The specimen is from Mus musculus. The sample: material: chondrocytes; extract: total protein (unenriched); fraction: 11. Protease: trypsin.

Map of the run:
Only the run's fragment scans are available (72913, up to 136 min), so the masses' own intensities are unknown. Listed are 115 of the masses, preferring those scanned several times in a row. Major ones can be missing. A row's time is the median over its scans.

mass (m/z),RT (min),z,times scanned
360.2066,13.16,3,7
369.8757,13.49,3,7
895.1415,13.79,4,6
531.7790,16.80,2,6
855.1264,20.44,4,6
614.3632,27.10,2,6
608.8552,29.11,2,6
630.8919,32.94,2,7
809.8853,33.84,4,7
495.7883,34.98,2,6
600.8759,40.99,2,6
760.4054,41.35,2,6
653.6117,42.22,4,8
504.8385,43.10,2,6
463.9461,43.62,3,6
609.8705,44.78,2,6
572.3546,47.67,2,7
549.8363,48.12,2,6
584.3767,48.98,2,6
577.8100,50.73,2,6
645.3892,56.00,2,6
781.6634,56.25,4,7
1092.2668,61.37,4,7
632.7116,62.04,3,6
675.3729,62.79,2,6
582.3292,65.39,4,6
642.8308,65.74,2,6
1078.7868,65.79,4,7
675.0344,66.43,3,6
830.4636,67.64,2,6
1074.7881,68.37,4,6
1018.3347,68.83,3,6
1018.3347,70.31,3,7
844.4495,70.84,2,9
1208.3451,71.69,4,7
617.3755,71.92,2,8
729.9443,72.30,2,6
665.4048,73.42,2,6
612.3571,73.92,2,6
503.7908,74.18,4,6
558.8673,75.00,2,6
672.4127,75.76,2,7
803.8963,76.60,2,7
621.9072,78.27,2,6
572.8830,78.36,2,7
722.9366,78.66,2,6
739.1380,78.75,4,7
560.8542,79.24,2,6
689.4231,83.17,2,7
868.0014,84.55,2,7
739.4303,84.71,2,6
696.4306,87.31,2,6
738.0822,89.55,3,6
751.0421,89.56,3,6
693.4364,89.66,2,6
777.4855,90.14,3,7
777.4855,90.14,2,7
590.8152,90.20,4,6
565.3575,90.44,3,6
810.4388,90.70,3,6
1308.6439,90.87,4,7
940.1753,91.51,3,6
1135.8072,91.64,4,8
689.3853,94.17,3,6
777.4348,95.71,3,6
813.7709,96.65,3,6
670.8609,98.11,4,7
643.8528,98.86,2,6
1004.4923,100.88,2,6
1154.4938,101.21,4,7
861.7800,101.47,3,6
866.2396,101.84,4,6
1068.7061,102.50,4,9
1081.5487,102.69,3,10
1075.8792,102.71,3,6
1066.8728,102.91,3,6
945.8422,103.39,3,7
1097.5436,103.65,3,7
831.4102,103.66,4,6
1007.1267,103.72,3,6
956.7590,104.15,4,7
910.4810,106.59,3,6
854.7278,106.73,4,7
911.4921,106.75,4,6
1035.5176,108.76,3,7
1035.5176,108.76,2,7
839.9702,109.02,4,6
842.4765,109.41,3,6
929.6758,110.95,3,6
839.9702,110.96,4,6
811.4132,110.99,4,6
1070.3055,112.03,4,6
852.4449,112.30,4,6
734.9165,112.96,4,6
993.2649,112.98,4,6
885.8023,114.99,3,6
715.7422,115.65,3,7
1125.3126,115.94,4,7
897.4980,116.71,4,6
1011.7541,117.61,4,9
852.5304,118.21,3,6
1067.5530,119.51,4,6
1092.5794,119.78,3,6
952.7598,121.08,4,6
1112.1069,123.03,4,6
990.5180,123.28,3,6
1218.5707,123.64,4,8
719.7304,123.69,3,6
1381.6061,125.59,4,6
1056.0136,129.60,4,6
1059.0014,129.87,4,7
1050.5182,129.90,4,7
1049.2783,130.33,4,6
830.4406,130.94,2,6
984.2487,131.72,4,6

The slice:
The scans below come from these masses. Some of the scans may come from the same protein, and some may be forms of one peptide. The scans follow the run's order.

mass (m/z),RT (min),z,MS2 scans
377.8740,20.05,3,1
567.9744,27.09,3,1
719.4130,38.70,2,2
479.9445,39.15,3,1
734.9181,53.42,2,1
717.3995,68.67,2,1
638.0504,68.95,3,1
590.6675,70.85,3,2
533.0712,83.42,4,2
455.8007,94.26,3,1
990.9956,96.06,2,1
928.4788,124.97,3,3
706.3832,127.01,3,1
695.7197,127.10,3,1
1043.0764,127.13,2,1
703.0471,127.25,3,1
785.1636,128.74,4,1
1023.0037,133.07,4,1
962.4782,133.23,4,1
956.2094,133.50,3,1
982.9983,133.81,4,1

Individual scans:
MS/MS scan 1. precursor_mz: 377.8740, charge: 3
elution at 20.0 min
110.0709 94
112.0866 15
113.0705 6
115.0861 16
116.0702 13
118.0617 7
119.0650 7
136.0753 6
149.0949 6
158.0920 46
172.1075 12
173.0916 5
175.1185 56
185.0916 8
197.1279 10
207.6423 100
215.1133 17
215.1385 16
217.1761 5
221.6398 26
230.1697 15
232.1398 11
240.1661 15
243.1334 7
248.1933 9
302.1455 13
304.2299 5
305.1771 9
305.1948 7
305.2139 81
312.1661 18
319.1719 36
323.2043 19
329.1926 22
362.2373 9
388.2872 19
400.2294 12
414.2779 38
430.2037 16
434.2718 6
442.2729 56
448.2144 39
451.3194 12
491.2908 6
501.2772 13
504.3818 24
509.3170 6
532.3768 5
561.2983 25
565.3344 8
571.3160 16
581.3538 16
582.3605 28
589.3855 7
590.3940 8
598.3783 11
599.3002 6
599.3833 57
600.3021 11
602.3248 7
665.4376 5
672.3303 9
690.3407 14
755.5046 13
Peak assignments: 175.1185 y1 +R | 232.1398 y2 +G | 319.1719 y3 +S | 448.2144 y4 +E | 561.2983 y5 +I | 690.3407 y6 +E | 442.2729 b1 +[TMTpro]-H | 221.6398 b1^2 | 571.3160 b2 +E | 158.0920 y1-NH3 | 215.1133 y2-NH3 | 302.1455 y3-NH3 | 430.2037 y4-H2O | 672.3303 y6-H2O | 414.2779 a1 | 215.1385 internal EI-CO | 243.1334 internal EI | 110.0709 imm(H) | 112.0866 imm(R-NH3) | 305.2139 whole tag
Rank 1: [TMTpro]-HEIESGR
Chance of being right: 99%

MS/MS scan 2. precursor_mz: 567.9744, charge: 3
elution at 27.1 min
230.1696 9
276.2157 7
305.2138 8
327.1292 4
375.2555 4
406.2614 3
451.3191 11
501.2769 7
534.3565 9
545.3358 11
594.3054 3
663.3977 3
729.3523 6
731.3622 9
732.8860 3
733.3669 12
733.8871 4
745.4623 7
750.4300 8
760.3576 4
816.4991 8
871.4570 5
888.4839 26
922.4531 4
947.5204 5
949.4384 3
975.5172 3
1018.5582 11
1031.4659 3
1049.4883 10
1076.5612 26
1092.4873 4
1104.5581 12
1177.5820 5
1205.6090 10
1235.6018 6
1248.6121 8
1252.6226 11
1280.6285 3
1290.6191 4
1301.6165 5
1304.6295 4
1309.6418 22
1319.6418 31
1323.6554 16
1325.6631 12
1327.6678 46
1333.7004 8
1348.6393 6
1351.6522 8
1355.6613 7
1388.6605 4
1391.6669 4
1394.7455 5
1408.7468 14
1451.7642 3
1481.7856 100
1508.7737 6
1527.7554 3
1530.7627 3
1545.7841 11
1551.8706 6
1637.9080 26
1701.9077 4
Peak assignments: 451.3191 y1 +K[TMTpro] | 406.2614 b1 +[TMTpro]-T | 888.4839 b5 | 975.5172 b6 +S | 1104.5581 b7 +E | 534.3565 y2-CH4SO | 663.3977 y3-CH4SO | 750.4300 y4-CH4SO | 545.3358 b2-NH3 | 871.4570 b5-NH3 | 947.5204 a6 | 1076.5612 a7 | 1701.9077 p | 305.2138 whole tag
Rank 1: [TMTpro]-TRPNDSEM[Oxidation]K[TMTpro]
Chance of being right: 90%

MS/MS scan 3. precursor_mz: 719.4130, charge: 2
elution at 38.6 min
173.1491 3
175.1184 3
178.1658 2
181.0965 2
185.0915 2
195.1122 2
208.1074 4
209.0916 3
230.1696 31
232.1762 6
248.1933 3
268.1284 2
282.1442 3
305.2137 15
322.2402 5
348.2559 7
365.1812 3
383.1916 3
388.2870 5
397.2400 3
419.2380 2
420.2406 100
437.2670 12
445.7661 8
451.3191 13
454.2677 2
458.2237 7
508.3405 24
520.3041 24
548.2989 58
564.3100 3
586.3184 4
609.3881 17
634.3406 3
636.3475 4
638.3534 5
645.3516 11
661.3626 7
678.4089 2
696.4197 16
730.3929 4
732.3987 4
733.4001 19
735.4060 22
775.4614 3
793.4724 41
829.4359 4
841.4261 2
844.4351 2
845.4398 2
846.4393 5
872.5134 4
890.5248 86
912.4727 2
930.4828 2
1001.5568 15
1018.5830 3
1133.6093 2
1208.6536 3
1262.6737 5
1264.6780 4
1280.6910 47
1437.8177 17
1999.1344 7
Peak assignments: 451.3191 y1 +K[TMTpro] | 508.3405 y2 +G | 609.3881 y3 +T | 696.4197 y4 +S | 793.4724 y5 +P | 397.2400 y5^2 | 890.5248 y6 +P | 445.7661 y6^2 | 1018.5830 y7 +Q | 420.2406 b1 +[TMTpro]-D | 548.2989 b2 +Q | 645.3516 b3 +P | 829.4359 b5 +PS | 930.4828 b6 +T | 678.4089 y4-H2O | 775.4614 y5-H2O | 872.5134 y6-H2O | 1001.5568 y7-NH3 | 912.4727 b6-H2O | 520.3041 a2 | 1437.8177 p | 185.0915 internal PS | 195.1122 internal PP | 282.1442 internal PPS | 383.1916 internal PPST | 305.2137 whole tag
Rank 1: [TMTpro]-DQPPSTGK[TMTpro]
Chance of being right: 99%

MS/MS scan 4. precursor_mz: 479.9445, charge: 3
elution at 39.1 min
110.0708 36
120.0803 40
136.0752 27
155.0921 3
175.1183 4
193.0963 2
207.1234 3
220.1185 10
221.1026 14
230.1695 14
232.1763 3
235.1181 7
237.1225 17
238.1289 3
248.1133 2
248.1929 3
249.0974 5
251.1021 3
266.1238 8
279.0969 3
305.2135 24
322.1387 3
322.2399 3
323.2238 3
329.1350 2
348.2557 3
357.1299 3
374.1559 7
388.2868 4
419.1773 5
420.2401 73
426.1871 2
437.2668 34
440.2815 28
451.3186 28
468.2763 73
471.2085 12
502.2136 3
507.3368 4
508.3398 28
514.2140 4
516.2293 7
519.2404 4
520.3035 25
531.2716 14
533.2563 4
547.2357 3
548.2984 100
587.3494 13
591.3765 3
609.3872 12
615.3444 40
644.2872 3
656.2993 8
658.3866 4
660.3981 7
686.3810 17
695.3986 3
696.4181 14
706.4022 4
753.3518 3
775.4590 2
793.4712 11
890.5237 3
The same neutral mass as scan 3, in a different charge state. Shared peaks include that scan's b1, b2, y1, y2, y3, y4, y5 and y6.
Peak assignments: 451.3186 y1 +K[TMTpro] | 508.3398 y2 +G | 609.3872 y3 +T | 696.4181 y4 +S | 793.4712 y5 +P | 890.5237 y6 +P | 420.2401 b1 +[TMTpro]-D | 548.2984 b2 +Q | 591.3765 y3-H2O | 775.4590 y5-H2O | 531.2716 b2-NH3 | 520.3035 a2 | 305.2135 whole tag
Rank 1: [TMTpro]-DQPPSTGK[TMTpro]
Chance of being right: 99%

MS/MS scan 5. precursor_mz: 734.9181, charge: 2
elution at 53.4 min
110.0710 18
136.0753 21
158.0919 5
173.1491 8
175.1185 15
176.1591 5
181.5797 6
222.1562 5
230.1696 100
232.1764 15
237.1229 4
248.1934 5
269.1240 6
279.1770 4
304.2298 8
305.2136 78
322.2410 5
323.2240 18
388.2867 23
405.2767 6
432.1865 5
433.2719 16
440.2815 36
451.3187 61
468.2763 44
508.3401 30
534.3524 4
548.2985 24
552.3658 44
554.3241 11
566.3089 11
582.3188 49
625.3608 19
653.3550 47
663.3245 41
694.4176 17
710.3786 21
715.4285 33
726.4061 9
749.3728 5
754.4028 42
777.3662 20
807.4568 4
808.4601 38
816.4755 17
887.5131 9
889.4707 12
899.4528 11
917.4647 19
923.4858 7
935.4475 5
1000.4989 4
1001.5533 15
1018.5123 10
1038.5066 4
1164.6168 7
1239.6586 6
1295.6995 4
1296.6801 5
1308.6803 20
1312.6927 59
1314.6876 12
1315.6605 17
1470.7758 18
Peak assignments: 451.3187 y1 +K[TMTpro] | 552.3658 y2 +T | 715.4285 y3 +Y | 816.4755 y4 +T | 887.5131 y5 +A | 1001.5533 y6 +N | 468.2763 b1 +[TMTpro]-Y | 582.3188 b2 +N | 653.3550 b3 +A | 754.4028 b4 +T | 917.4647 b5 +Y | 1018.5123 b6 +T | 534.3524 y2-H2O | 899.4528 b5-H2O | 1000.4989 b6-H2O | 440.2815 a1 | 554.3241 a2 | 625.3608 a3 | 889.4707 a5 | 726.4061 p-NH3^2 | 136.0753 imm(Y) | 305.2136 whole tag
Rank 1: [TMTpro]-YNATYTK[TMTpro]
Chance of being right: 99%

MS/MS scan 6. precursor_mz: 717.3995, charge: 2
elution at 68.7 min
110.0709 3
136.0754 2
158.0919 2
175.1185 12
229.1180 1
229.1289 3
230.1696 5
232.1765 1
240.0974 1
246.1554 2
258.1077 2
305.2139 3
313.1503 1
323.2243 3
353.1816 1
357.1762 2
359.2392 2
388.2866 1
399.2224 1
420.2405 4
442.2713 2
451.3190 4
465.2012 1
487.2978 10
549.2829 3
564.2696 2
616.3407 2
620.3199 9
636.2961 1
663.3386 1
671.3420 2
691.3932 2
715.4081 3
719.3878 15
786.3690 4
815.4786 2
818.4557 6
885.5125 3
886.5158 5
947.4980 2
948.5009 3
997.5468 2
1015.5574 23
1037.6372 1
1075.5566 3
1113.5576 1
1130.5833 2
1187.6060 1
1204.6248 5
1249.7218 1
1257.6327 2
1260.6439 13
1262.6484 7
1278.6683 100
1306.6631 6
Peak assignments: 175.1185 y1 +R | 246.1554 y2 +A | 359.2392 y3 +I | 487.2978 y4 +Q | 616.3407 y5 +E | 715.4081 y6 +V | 885.5125 y8 +AV | 420.2405 b1 +[TMTpro]-D | 549.2829 b2 +E | 620.3199 b3 +A | 719.3878 b4 +V | 818.4557 b5 +V | 947.4980 b6 +E | 1075.5566 b7 +Q | 158.0919 y1-NH3 | 229.1289 y2-NH3 | 691.3932 a4 | 357.1762 internal VEQ | 399.2224 internal EAVV | 305.2139 whole tag
Rank 1: [TMTpro]-DEAVVEQIAR
Chance of being right: 99%

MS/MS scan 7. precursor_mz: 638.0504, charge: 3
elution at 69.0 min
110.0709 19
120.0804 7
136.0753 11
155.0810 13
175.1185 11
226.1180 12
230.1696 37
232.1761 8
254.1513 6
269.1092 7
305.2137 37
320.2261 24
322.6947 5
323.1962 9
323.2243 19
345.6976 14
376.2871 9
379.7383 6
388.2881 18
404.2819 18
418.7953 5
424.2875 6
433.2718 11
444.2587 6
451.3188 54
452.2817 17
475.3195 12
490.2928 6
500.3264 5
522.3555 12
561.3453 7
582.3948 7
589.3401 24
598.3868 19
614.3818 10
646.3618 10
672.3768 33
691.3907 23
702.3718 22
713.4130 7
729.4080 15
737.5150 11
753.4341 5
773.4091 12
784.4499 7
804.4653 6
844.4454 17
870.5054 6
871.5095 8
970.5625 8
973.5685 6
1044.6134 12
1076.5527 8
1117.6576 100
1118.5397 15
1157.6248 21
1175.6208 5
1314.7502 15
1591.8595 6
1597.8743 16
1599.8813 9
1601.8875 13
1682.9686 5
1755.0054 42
Peak assignments: 451.3188 y1 +K[TMTpro] | 598.3868 y2 +F | 713.4130 y3 +D | 784.4499 y4 +A | 1076.5527 y6 +YE | 1175.6208 y7 +V | 737.5150 b1 +[TMTpro]-K[TMTpro] | 418.7953 b2^2 +V | 500.3264 b3^2 +Y | 1314.7502 b6 +EAD | 120.0804 imm(F) | 136.0753 imm(Y) | 305.2137 whole tag
Rank 1: [TMTpro]-K[TMTpro]VYEADFK[TMTpro]
Chance of being right: 99%

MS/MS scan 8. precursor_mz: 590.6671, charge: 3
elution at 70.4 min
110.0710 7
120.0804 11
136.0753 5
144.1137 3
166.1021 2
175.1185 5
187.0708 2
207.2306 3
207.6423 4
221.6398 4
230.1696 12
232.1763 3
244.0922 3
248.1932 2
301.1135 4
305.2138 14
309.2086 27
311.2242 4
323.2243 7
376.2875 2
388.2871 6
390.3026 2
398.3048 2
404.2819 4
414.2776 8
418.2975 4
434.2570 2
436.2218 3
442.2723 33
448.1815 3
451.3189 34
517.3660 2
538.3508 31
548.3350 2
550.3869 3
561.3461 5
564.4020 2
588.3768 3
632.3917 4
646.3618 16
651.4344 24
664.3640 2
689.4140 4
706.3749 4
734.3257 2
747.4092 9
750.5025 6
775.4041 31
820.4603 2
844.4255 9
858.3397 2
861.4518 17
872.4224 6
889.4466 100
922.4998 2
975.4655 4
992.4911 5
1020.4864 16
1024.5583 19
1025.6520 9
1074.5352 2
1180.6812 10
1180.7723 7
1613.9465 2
Peak assignments: 451.3189 y1 +K[TMTpro] | 538.3508 y2 +S | 651.4344 y3 +I | 750.5025 y4 +V | 442.2723 b1 +[TMTpro]-H | 221.6398 b1^2 | 646.3618 b3 +FG | 775.4041 b4 +E | 889.4466 b5 +N | 1020.4864 b6 +M | 872.4224 b5-NH3 | 436.2218 b5-H2O^2 | 414.2776 a1 | 561.3461 a2 | 747.4092 a4 | 861.4518 a5 | 992.4911 a6 | 187.0708 internal GE | 244.0922 internal EN | 301.1135 internal GEN | 448.1815 internal FGEN | 110.0710 imm(H) | 120.0804 imm(F) | 305.2138 whole tag
Rank 1: [TMTpro]-HFGENMVISK[TMTpro]
Chance of being right: 99%

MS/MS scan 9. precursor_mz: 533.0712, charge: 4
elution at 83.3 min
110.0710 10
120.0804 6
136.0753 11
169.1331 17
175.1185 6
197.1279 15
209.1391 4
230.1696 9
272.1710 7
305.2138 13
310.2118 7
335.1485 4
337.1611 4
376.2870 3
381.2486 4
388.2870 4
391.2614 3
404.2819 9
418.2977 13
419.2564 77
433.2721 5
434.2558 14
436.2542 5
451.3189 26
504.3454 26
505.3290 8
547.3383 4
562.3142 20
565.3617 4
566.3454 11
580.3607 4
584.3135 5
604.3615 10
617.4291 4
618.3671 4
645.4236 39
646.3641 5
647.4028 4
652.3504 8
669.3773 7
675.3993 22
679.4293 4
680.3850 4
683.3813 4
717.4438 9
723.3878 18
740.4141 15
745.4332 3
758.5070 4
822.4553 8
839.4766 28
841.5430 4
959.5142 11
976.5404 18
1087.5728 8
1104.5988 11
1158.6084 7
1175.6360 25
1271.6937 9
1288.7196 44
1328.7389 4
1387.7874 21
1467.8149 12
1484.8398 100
Peak assignments: 175.1185 y1 +R | 272.1710 y2 +P | 669.3773 y6 | 740.4141 y7 +A | 839.4766 y8 +V | 976.5404 y9 +H | 1104.5988 y10 +Q | 1175.6360 y11 +A | 1288.7196 y12 +L | 1387.7874 y13 +V | 1484.8398 y14 +P | 419.2564 b1 +[TMTpro]-N | 645.4236 b3 +LL | 841.5430 b5 +PV | 652.3504 y6-NH3 | 723.3878 y7-NH3 | 822.4553 y8-NH3 | 959.5142 y9-NH3 | 1087.5728 y10-NH3 | 1158.6084 y11-NH3 | 1271.6937 y12-NH3 | 1467.8149 y14-NH3 | 391.2614 a1 | 504.3454 a2 | 617.4291 a3 | 169.1331 internal PV-CO | 197.1279 internal PV | 310.2118 internal LPV | 337.1611 internal AQH | 381.2486 internal PVLA | 646.3641 internal PVLAQH | 110.0710 imm(H) | 305.2138 whole tag
Rank 1: [TMTpro]-NLLPVLAQHVAGPSRPR
Chance of being right: 99%

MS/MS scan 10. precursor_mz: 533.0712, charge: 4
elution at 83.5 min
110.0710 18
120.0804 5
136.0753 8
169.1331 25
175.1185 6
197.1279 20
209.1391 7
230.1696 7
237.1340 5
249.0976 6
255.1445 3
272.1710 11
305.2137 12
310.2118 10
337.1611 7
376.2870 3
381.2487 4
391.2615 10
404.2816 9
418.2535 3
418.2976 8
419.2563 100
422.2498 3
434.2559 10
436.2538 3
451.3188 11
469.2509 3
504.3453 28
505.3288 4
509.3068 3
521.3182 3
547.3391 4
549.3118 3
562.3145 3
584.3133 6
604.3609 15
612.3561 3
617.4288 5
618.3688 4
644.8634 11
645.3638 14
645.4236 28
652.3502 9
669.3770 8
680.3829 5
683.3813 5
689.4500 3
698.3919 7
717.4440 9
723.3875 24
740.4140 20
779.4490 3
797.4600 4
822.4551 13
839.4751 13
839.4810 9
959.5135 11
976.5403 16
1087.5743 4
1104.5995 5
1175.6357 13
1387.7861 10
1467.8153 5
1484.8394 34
The same precursor as scan 9 and at about the same time. Recurring here: scan 9's y6, y7, y8, y9, y10, y11, y13 and y14.
Peak assignments: 175.1185 y1 +R | 272.1710 y2 +P | 612.3561 y5 +PSR | 669.3770 y6 +G | 740.4140 y7 +A | 839.4810 y8 +V | 976.5403 y9 +H | 1104.5995 y10 +Q | 1175.6357 y11 +A | 644.8634 y12^2 +L | 1387.7861 y13 +V | 1484.8394 y14 +P | 419.2563 b1 +[TMTpro]-N | 645.4236 b3 +LL | 255.1445 y2-NH3 | 652.3502 y6-NH3 | 723.3875 y7-NH3 | 822.4551 y8-NH3 | 959.5135 y9-NH3 | 1087.5743 y10-NH3 | 1467.8153 y14-NH3 | 391.2615 a1 | 504.3453 a2 | 617.4288 a3 | 169.1331 internal PV-CO | 197.1279 internal PV | 209.1391 internal HV-CO | 237.1340 internal HV | 310.2118 internal LPV | 337.1611 internal AQH | 381.2487 internal PVLA | 509.3068 internal PVLAQ | 110.0710 imm(H) | 305.2137 whole tag | 645.3638 y12^2 M+1
Rank 1: [TMTpro]-NLLPVLAQHVAGPSRPR
Chance of being right: 99%

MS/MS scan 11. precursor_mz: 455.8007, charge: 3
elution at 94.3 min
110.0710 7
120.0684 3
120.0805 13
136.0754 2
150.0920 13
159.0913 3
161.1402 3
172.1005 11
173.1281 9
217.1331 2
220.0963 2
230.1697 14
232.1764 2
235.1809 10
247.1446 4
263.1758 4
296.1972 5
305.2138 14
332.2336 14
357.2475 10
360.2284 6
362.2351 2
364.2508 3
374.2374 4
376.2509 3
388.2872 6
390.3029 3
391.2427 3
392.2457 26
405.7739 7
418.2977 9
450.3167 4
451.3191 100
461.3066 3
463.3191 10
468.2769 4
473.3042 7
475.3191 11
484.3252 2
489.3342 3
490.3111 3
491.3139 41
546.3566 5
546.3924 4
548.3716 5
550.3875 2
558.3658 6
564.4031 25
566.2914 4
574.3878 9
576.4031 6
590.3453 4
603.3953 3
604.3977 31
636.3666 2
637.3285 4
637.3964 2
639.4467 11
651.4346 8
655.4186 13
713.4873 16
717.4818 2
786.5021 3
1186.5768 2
Peak assignments: no assignments
Rank 1: none found

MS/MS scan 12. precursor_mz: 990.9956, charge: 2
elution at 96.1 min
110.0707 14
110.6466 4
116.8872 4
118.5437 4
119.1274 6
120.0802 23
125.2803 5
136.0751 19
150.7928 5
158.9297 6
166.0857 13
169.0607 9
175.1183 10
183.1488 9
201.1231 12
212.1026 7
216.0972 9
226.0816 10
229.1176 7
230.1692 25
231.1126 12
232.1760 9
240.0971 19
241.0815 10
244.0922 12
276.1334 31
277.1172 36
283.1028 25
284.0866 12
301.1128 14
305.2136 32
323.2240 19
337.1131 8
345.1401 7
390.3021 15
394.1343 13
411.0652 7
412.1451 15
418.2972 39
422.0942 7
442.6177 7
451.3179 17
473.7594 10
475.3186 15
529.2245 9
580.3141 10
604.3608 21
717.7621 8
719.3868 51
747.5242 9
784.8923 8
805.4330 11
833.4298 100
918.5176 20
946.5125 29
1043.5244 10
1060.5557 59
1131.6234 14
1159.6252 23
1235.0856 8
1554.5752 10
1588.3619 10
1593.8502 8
Peak assignments: 166.0857 y1 +F | 418.2972 b1 +[TMTpro]-L | 475.3186 b2 +G | 604.3608 b3 +E | 719.3868 b4 +D | 833.4298 b5 +N | 946.5125 b6 +I | 1060.5557 b7 +N | 1159.6252 b8 +V | 276.1334 y2-H2O | 277.1172 y2-NH3 | 1043.5244 b7-NH3 | 390.3021 a1 | 805.4330 a5 | 918.5176 a6 | 1131.6234 a8 | 201.1231 internal VE-CO | 216.0972 internal NE-CO | 226.0816 internal NE-H2O | 229.1176 internal VE | 244.0922 internal NE | 283.1028 internal EGN-H2O | 301.1128 internal EGN | 120.0802 imm(F) | 305.2136 whole tag
Rank 1: [TMTpro]-LGEDNINVVEGNEQF
Chance of being right: 99%

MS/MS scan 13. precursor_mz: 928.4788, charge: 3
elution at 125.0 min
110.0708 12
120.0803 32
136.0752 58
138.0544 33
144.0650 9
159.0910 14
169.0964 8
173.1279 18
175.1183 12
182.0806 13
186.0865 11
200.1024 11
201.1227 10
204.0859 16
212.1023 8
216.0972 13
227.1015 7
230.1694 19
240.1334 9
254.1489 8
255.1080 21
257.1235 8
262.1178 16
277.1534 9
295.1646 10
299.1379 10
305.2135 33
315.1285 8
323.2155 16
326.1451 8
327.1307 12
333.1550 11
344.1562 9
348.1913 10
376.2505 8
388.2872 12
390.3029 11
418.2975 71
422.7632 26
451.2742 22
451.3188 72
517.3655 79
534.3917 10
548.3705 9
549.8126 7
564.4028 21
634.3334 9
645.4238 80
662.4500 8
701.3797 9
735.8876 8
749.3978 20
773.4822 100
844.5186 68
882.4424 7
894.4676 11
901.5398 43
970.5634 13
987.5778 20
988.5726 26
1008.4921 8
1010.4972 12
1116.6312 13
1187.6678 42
Peak assignments: 182.0806 y1 +Y | 295.1646 y2 +L | 418.2975 b1 +[TMTpro]-L | 517.3655 b2 +V | 645.4238 b3 +Q | 773.4822 b4 +Q | 844.5186 b5 +A | 901.5398 b6 +G | 988.5726 b7 +S | 1116.6312 b8 +Q | 1187.6678 b9 +A | 277.1534 y2-H2O | 970.5634 b7-H2O | 390.3029 a1 | 173.1279 internal SL-CO | 186.0865 internal NA | 200.1024 internal QA | 201.1227 internal SL | 216.0972 internal SQ | 257.1235 internal QQ | 262.1178 internal FN | 299.1379 internal YY-CO | 315.1285 internal QAD | 327.1307 internal YY | 333.1550 internal FNA | 344.1562 internal QAGS | 348.1913 internal ALY | 120.0803 imm(F) | 136.0752 imm(Y) | 305.2135 whole tag
Rank 1: [TMTpro]-LVQQAGSQADASVALYYFNASLY
Chance of being right: 99%

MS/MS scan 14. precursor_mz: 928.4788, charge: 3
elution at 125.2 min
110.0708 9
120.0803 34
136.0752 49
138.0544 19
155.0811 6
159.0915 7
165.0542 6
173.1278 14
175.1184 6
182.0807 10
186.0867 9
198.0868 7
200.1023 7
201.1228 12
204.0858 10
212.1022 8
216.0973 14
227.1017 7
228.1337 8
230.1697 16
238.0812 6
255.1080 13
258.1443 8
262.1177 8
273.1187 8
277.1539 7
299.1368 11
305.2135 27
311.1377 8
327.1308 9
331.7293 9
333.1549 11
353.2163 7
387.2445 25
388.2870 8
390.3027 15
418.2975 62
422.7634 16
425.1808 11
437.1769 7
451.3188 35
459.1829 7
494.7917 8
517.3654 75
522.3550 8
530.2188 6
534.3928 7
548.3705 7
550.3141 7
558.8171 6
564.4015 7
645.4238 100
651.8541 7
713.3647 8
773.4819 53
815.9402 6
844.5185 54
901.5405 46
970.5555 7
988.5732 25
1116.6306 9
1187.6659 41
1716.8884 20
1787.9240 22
The same precursor as scan 13 and at about the same time. Shared peaks include that scan's b3, b4, b5, b6, b7, b8, b9 and y1.
Peak assignments: 182.0807 y1 +Y | 418.2975 b1 +[TMTpro]-L | 517.3654 b2 +V | 645.4238 b3 +Q | 773.4819 b4 +Q | 844.5185 b5 +A | 901.5405 b6 +G | 988.5732 b7 +S | 1116.6306 b8 +Q | 1187.6659 b9 +A | 277.1539 y2-H2O | 970.5555 b7-H2O | 390.3027 a1 | 173.1278 internal SL-CO | 186.0867 internal NA | 198.0868 internal SQ-H2O | 200.1023 internal QA | 201.1228 internal SL | 216.0973 internal SQ | 228.1337 internal VQ | 255.1080 internal GSQ-H2O | 258.1443 internal ASV | 262.1177 internal FN | 273.1187 internal GSQ | 299.1368 internal YY-CO | 311.1377 internal YF | 327.1308 internal YY | 333.1549 internal FNA | 425.1808 internal YFN | 120.0803 imm(F) | 136.0752 imm(Y) | 305.2135 whole tag
Rank 1: [TMTpro]-LVQQAGSQADASVALYYFNASLY
Chance of being right: 90%

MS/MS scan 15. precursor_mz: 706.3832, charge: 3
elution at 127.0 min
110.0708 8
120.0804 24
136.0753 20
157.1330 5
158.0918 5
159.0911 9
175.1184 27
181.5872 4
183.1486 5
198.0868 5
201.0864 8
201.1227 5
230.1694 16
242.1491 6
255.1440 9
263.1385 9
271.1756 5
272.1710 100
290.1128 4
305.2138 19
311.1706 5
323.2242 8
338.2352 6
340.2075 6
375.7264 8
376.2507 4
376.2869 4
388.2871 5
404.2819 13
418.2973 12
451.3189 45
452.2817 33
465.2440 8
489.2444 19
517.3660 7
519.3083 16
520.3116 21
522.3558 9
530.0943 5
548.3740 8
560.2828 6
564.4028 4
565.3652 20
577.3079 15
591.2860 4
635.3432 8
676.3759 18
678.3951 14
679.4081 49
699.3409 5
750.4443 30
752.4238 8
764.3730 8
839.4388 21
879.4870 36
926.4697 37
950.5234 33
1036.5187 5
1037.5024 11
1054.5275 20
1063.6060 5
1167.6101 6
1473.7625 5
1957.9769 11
Peak assignments: 175.1184 y1 +R | 577.3079 y4 +AW[Dioxidation]L | 676.3759 y5 +V | 839.4388 y6 +Y | 926.4697 y7 +S | 1054.5275 y8 +Q | 1167.6101 y9 +L | 452.2817 b1 +[TMTpro]-F | 565.3652 b2 +L | 679.4081 b3 +N | 750.4443 b4 +A | 879.4870 b5 +E | 950.5234 b6 +A | 1063.6060 b7 +L | 158.0918 y1-NH3 | 271.1756 y2-NH3 | 489.2444 y3-NH3 | 560.2828 y4-NH3 | 1036.5187 y8-H2O | 1037.5024 y8-NH3 | 201.0864 internal AE | 242.1491 internal LQ | 263.1385 internal YV | 290.1128 internal AW[Dioxidation] | 120.0804 imm(F) | 136.0753 imm(Y) | 159.0911 imm(W) | 305.2138 whole tag
Rank 1: [TMTpro]-FLNAEALQSYVAW[Dioxidation]LR
Chance of being right: 90%

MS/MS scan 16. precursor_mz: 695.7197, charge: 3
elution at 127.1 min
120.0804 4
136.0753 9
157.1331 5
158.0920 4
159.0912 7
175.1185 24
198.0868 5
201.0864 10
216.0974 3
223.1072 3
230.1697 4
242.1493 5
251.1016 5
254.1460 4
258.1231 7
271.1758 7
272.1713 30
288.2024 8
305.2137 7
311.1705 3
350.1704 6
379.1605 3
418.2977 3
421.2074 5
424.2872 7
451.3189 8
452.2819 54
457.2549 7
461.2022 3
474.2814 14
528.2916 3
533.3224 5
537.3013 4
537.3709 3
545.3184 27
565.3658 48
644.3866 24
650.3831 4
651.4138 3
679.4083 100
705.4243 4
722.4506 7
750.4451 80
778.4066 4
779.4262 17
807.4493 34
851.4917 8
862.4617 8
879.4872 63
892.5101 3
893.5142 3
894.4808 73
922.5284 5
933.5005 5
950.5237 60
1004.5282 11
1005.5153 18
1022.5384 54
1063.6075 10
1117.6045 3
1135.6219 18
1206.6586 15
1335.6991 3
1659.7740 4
Against scan 15, the neutral mass is about 31.99 Da lighter. Shared peaks include scan 15's b1, b2, b3, b4, b5, b6, b7 and y1. Moved by the same mass: that scan's y4 to 545.3184, y5 to 644.3866, y6 to 807.4493, y7 to 894.4808, y8 to 1022.5384.
Peak assignments: 175.1185 y1 +R | 288.2024 y2 +L | 474.2814 y3 +W | 545.3184 y4 +A | 644.3866 y5 +V | 807.4493 y6 +Y | 894.4808 y7 +S | 1022.5384 y8 +Q | 1135.6219 y9 +L | 1206.6586 y10 +A | 1335.6991 y11 +E | 452.2819 b1 +[TMTpro]-F | 565.3658 b2 +L | 679.4083 b3 +N | 750.4451 b4 +A | 879.4872 b5 +E | 950.5237 b6 +A | 1063.6075 b7 +L | 158.0920 y1-NH3 | 271.1758 y2-NH3 | 457.2549 y3-NH3 | 528.2916 y4-NH3 | 1004.5282 y8-H2O | 1005.5153 y8-NH3 | 1117.6045 y9-H2O | 862.4617 b5-NH3 | 933.5005 b6-NH3 | 424.2872 a1 | 537.3709 a2 | 651.4138 a3 | 722.4506 a4 | 851.4917 a5 | 922.5284 a6 | 198.0868 internal QS-H2O | 201.0864 internal AE | 216.0974 internal QS | 223.1072 internal SY-CO | 242.1493 internal LQ | 251.1016 internal SY | 258.1231 internal AW | 350.1704 internal SYV | 379.1605 internal QSY | 421.2074 internal SYVA | 120.0804 imm(F) | 136.0753 imm(Y) | 159.0912 imm(W) | 305.2137 whole tag
Rank 1: [TMTpro]-FLNAEALQSYVAWLR
Chance of being right: 99%

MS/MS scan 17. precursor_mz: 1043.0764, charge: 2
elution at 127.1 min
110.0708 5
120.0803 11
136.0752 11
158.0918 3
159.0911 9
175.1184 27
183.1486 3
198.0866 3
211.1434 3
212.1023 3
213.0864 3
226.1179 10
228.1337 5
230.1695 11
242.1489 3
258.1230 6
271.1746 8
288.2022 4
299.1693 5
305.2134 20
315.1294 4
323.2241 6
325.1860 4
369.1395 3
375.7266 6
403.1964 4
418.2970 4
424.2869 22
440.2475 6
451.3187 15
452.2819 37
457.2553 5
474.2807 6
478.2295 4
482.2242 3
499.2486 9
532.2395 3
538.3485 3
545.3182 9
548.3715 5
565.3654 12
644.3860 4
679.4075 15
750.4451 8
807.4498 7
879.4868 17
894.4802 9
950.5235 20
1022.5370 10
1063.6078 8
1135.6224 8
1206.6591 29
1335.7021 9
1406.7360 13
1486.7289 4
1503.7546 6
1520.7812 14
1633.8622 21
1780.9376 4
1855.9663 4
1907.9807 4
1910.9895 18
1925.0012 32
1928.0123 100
Same neutral mass as scan 16, in a different charge state and at about the same time. Recurring here: scan 16's y4, y5, y6, y7, y8, y9, y10 and y11.
Peak assignments: 175.1184 y1 +R | 288.2022 y2 +L | 474.2807 y3 +W | 545.3182 y4 +A | 644.3860 y5 +V | 807.4498 y6 +Y | 894.4802 y7 +S | 1022.5370 y8 +Q | 1135.6224 y9 +L | 1206.6591 y10 +A | 1335.7021 y11 +E | 1406.7360 y12 +A | 1520.7812 y13 +N | 1633.8622 y14 +L | 452.2819 b1 +[TMTpro]-F | 565.3654 b2 +L | 679.4075 b3 +N | 750.4451 b4 +A | 879.4868 b5 +E | 950.5235 b6 +A | 1063.6078 b7 +L | 158.0918 y1-NH3 | 271.1746 y2-NH3 | 457.2553 y3-NH3 | 1503.7546 y13-NH3 | 424.2869 a1 | 228.1337 internal LN | 242.1489 internal LQ | 258.1230 internal AW | 299.1693 internal LNA | 315.1294 internal NAE | 478.2295 internal QSYV | 120.0803 imm(F) | 136.0752 imm(Y) | 159.0911 imm(W) | 305.2134 whole tag
Rank 1: [TMTpro]-FLNAEALQSYVAWLR
Chance of being right: 99%

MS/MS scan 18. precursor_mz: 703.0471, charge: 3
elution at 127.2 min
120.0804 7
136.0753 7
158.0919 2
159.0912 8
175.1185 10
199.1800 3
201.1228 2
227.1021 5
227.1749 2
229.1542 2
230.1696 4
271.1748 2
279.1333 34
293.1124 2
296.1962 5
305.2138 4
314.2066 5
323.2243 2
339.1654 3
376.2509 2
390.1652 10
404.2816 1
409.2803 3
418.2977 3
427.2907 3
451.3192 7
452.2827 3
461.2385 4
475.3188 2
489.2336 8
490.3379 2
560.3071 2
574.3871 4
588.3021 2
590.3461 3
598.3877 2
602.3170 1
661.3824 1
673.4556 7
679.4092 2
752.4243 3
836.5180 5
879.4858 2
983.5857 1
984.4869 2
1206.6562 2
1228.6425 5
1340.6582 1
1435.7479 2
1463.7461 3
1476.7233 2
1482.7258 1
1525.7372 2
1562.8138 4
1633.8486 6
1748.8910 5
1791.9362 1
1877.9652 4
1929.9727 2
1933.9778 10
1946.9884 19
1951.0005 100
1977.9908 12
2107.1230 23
Peak assignments: 175.1185 y1 +R | 1206.6562 y10 | 452.2827 b1 +[TMTpro]-F | 679.4092 b3 +LN | 1463.7461 b10 | 1562.8138 b11 +V | 1633.8486 b12 +A | 158.0919 y1-NH3 | 271.1748 y2-NH3 | 1340.6582 y11-NH3 | 1525.7372 y13-NH3 | 1435.7479 a10 | 2107.1230 p | 120.0804 imm(F) | 136.0753 imm(Y) | 159.0912 imm(W) | 305.2138 whole tag
Rank 1: [TMTpro]-FLNAEALQSYVAWLR, carrying a sodium ion in place of a proton (+21.982 Da) at an undetermined site
Chance of being right: 40%

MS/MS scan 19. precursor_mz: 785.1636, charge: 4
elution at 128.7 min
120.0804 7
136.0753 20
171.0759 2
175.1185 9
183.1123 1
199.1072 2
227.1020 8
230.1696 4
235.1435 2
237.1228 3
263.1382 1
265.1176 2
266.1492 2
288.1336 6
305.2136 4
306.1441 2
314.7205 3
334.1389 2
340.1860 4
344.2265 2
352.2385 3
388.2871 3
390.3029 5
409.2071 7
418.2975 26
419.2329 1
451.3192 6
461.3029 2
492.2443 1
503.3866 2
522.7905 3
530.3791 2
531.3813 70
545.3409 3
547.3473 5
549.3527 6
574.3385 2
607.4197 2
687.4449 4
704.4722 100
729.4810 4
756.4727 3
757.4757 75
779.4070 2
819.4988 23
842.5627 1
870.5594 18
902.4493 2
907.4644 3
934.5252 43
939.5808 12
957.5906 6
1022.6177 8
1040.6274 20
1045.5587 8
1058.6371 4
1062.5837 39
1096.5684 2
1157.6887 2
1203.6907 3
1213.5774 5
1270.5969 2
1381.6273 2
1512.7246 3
Peak assignments: 175.1185 y1 +R | 607.4197 y2 +K[TMTpro] | 704.4722 y3 +P | 819.4988 y4 +D | 934.5252 y5 +D | 1062.5837 y6 +Q | 1213.5774 y7 +C[Trioxidation] | 1270.5969 y8 +G | 1512.7246 y10 +LE | 418.2975 b1 +[TMTpro]-I | 531.3813 b2 +I | 757.4757 b4 +PE | 870.5594 b5 +I | 957.5906 b6 +S | 1058.6371 b7 +T | 687.4449 y3-NH3 | 344.2265 y3-NH3^2 | 1045.5587 y6-NH3 | 522.7905 y6-H2O^2 | 1381.6273 y9-H2O | 939.5808 b6-H2O | 1040.6274 b7-H2O | 1203.6907 b8-H2O | 390.3029 a1 | 503.3866 a2 | 729.4810 a4 | 842.5627 a5 | 199.1072 internal PE-CO | 227.1020 internal PE | 235.1435 internal YV-CO | 237.1228 internal TY-CO | 263.1382 internal YV | 265.1176 internal TY | 288.1336 internal GTF-H2O | 306.1441 internal GTF | 340.1860 internal IPE | 120.0804 imm(F) | 136.0753 imm(Y) | 305.2136 whole tag
Rank 1: [TMTpro]-IIPEISTYVGTFLEGC[Trioxidation]QDDPK[TMTpro]R
Chance of being right: 90%

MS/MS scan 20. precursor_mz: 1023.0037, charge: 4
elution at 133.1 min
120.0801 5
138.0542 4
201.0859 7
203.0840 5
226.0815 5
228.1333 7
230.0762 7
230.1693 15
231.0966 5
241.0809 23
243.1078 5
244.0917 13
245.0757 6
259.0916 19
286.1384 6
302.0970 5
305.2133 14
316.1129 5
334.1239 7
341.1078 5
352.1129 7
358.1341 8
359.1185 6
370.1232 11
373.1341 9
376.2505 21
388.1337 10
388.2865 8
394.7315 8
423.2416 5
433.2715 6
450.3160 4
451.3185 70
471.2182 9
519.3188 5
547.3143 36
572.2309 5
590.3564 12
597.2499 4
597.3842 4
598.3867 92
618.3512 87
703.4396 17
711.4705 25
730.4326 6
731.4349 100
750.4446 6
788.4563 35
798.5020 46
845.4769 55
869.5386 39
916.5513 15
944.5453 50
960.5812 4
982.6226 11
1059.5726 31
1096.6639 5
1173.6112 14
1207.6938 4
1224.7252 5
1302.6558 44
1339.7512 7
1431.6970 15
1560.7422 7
Peak assignments: 451.3185 y1 +K[TMTpro] | 598.3867 y2 +F | 711.4705 y3 +L | 798.5020 y4 +S | 869.5386 y5 +A | 982.6226 y6 +L | 1096.6639 y7 +N | 1224.7252 y8 +Q | 1339.7512 y9 +D | 376.2505 b1 +[TMTpro]-A | 433.2715 b2 +G | 547.3143 b3 +N | 618.3512 b4 +A | 731.4349 b5 +L | 788.4563 b6 +G | 845.4769 b7 +G | 944.5453 b8 +V | 1059.5726 b9 +D | 1173.6112 b10 +N | 1302.6558 b11 +E | 1431.6970 b12 +E | 1560.7422 b13 +E | 1207.6938 y8-NH3 | 519.3188 a3 | 590.3564 a4 | 703.4396 a5 | 916.5513 a8 | 201.0859 internal EA | 203.0840 internal AM | 226.0815 internal NE-H2O | 228.1333 internal NL | 230.0762 internal DN | 231.0966 internal EE-CO | 241.0809 internal EE-H2O | 243.1078 internal QN | 244.0917 internal NE | 245.0757 internal DE | 259.0916 internal EE | 286.1384 internal LGD | 302.0970 internal GDE | 316.1129 internal DEA | 334.1239 internal AMM | 341.1078 internal DNE-H2O | 358.1341 internal DQN | 359.1185 internal DNE | 370.1232 internal EEE-H2O | 373.1341 internal NEE | 388.1337 internal EEE | 471.2182 internal LDQN | 120.0801 imm(F) | 305.2133 whole tag
Rank 1: [TMTpro]-AGNALGGVDNEEEEELGDEAMMALDQNLASLFK[TMTpro]
Chance of being right: 99%

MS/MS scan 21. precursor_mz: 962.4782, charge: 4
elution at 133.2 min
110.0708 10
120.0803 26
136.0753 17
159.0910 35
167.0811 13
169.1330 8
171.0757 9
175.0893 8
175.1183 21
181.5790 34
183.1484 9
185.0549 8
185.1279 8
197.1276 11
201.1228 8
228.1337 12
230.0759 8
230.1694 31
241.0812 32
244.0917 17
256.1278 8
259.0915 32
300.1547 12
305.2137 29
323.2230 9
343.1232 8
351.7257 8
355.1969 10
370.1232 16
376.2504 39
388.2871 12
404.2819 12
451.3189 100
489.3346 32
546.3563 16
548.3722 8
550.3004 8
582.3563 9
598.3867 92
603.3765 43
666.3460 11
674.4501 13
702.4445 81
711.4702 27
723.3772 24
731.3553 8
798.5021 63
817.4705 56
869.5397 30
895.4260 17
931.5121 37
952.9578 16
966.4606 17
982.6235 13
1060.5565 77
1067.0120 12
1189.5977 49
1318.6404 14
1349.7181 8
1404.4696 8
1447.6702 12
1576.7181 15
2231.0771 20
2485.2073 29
Relative to scan 20, the neutral mass is about 242.10 Da lighter. Shared peaks include scan 20's b1, y1, y2, y3, y4, y5 and y6. Shifted by that mass: scan 20's b5 to 489.3346 (b2 here), b6 to 546.3563 (b3 here), b7 to 603.3765 (b4 here), b8 to 702.4445 (b5 here), b9 to 817.4705 (b6 here).
Peak assignments: 451.3189 y1 +K[TMTpro] | 598.3867 y2 +F | 711.4702 y3 +L | 798.5021 y4 +S | 869.5397 y5 +A | 982.6235 y6 +L | 376.2504 b1 +[TMTpro]-A | 489.3346 b2 +L | 546.3563 b3 +G | 603.3765 b4 +G | 702.4445 b5 +V | 817.4705 b6 +D | 931.5121 b7 +N | 1060.5565 b8 +E | 1189.5977 b9 +E | 1318.6404 b10 +E | 1447.6702 b11 +E | 1576.7181 b12 +E | 674.4501 a5 | 185.1279 internal AL | 201.1228 internal SL | 228.1337 internal NL | 230.0759 internal DN | 241.0812 internal EE-H2O | 244.0917 internal NE | 259.0915 internal EE | 300.1547 internal ELG | 120.0803 imm(F) | 305.2137 whole tag
Rank 1: [TMTpro]-ALGGVDNEEEEELGDEAMMALDQNLASLFK[TMTpro]
Chance of being right: 99%

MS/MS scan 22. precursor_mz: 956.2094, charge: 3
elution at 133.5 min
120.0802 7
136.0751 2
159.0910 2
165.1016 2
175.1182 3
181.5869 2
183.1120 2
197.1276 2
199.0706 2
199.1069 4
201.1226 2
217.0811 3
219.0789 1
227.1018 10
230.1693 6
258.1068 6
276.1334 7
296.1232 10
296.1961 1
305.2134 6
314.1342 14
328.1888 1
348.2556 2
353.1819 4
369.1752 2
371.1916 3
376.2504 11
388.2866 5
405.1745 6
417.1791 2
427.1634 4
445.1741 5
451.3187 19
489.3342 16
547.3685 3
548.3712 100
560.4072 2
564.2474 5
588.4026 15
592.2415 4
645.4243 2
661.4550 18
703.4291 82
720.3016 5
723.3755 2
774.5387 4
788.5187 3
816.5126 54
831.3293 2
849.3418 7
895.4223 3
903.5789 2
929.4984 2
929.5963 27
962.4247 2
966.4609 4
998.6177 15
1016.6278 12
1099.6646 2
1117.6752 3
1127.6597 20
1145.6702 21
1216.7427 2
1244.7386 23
Peak assignments: 451.3187 y1 +K[TMTpro] | 548.3712 y2 +P | 661.4550 y3 +L | 774.5387 y4 +I | 903.5789 y5 +E | 376.2504 b1 +[TMTpro]-A | 489.3342 b2 +L | 588.4026 b3 +V | 703.4291 b4 +D | 816.5126 b5 +I | 929.5963 b6 +L | 1016.6278 b7 +S | 1145.6702 b8 +E | 1244.7386 b9 +V | 998.6177 b7-H2O | 1127.6597 b8-H2O | 348.2556 a1 | 560.4072 a3 | 788.5187 a5 | 1117.6752 a8 | 1216.7427 a9 | 183.1120 internal LS-H2O | 197.1276 internal VP | 199.0706 internal SE-H2O | 199.1069 internal PE-CO | 201.1226 internal LS | 217.0811 internal SE | 219.0789 internal SM | 227.1018 internal PE | 258.1068 internal QE | 276.1334 internal FQ | 296.1232 internal PES-H2O | 314.1342 internal PES | 353.1819 internal QEI-H2O | 371.1916 internal QEI | 405.1745 internal FQE | 445.1741 internal PESM | 592.2415 internal PESMF | 720.3016 internal PESMFQ | 120.0802 imm(F) | 305.2134 whole tag
Rank 1: [TMTpro]-ALVDILSEVPESMFQEILPK[TMTpro]
Chance of being right: 99%

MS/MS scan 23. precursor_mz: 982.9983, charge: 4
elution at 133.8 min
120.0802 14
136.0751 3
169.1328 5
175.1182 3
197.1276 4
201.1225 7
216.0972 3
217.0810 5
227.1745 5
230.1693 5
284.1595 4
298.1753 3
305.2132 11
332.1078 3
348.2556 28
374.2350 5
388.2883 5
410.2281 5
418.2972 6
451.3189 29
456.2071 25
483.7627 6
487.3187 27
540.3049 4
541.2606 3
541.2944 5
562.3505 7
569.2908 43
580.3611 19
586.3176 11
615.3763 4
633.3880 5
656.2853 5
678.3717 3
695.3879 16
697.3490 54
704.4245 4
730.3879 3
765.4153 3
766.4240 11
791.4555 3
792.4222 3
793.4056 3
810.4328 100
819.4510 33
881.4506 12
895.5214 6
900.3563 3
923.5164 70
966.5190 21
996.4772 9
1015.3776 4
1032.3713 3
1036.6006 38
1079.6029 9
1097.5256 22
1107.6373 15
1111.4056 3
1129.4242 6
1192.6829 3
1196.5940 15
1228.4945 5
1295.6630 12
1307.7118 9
Peak assignments: 451.3189 y1 +K[TMTpro] | 580.3611 y2 +E | 695.3879 y3 +D | 766.4240 y4 +A | 881.4506 y5 +D | 996.4772 y6 +D | 1097.5256 y7 +T | 1196.5940 y8 +V | 1295.6630 y9 +V | 456.2071 b1 +[TMTpro]-C[Trioxidation] | 569.2908 b2 +L | 697.3490 b3 +Q | 810.4328 b4 +L | 923.5164 b5 +I | 1036.6006 b6 +L | 1107.6373 b7 +A | 562.3505 y2-H2O | 792.4222 b4-H2O | 793.4056 b4-NH3 | 541.2944 a2 | 895.5214 a5 | 169.1328 internal PV-CO | 197.1276 internal PV | 201.1225 internal LS | 216.0972 internal TN | 217.0810 internal TD | 227.1745 internal LI | 284.1595 internal SPV | 298.1753 internal LSP | 332.1078 internal TDD | 541.2606 internal PVTNE | 656.2853 internal PVTNED | 305.2132 whole tag
Rank 1: [TMTpro]-C[Trioxidation]LQLILAVLSPVTNEDEDDNVVVTDDADEK[TMTpro]
Chance of being right: 90%

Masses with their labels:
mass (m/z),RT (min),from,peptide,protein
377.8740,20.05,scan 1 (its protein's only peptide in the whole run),[TMTpro]-HEIESGR,Gtpbp1 (rests on one peptide)
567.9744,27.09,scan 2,[TMTpro]-TRPNDSEM[Oxidation]K[TMTpro],Mybbp1a
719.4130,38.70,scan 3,[TMTpro]-DQPPSTGK[TMTpro],Mybbp1a
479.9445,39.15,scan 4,[TMTpro]-DQPPSTGK[TMTpro],Mybbp1a
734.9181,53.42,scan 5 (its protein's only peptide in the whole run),[TMTpro]-YNATYTK[TMTpro],Agpat5 (rests on one peptide)
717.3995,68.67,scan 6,[TMTpro]-DEAVVEQIAR,Mybbp1a
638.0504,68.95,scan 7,[TMTpro]-K[TMTpro]VYEADFK[TMTpro],Tfam
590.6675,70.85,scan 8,[TMTpro]-HFGENMVISK[TMTpro],Mybbp1a
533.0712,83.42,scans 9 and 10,[TMTpro]-NLLPVLAQHVAGPSRPR,Mybbp1a
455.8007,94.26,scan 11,unassigned,-
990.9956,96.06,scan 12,[TMTpro]-LGEDNINVVEGNEQF,"PRSS1 of Bos taurus, a contaminant"
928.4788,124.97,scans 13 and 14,[TMTpro]-LVQQAGSQADASVALYYFNASLY,Mybbp1a
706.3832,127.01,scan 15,[TMTpro]-FLNAEALQSYVAW[Dioxidation]LR,Mybbp1a
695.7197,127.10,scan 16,[TMTpro]-FLNAEALQSYVAWLR,Mybbp1a
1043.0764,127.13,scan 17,[TMTpro]-FLNAEALQSYVAWLR,Mybbp1a
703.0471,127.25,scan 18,[TMTpro]-FLNAEALQSYVAWLR + a sodium ion in place of a proton (+21.982 Da) (site open) (only a guess),"Mybbp1a, if the peptide is right"
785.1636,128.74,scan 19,[TMTpro]-IIPEISTYVGTFLEGC[Trioxidation]QDDPK[TMTpro]R,Mybbp1a
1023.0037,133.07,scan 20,[TMTpro]-AGNALGGVDNEEEEELGDEAMMALDQNLASLFK[TMTpro],Mybbp1a
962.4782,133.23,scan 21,[TMTpro]-ALGGVDNEEEEELGDEAMMALDQNLASLFK[TMTpro],Mybbp1a
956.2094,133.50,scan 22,[TMTpro]-ALVDILSEVPESMFQEILPK[TMTpro],Mybbp1a
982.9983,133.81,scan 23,[TMTpro]-C[Trioxidation]LQLILAVLSPVTNEDEDDNVVVTDDADEK[TMTpro],Mybbp1a

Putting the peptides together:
- Scans 2, 3, 4, 6, 8, 9, 10, 13, 14, 15, 16, 17, 19, 20, 21, 22 and 23: 12 peptides of Myb-binding protein 1A (Mybbp1a, Q7TPV4). These scans cover residues 61-69, 178-197, 330-339, 346-367, 395-409, 466-475, 683-712, 765-797, 907-929, 1006-1022 and 1215-1222 of its 1344 residues. Scan 18 may belong here too.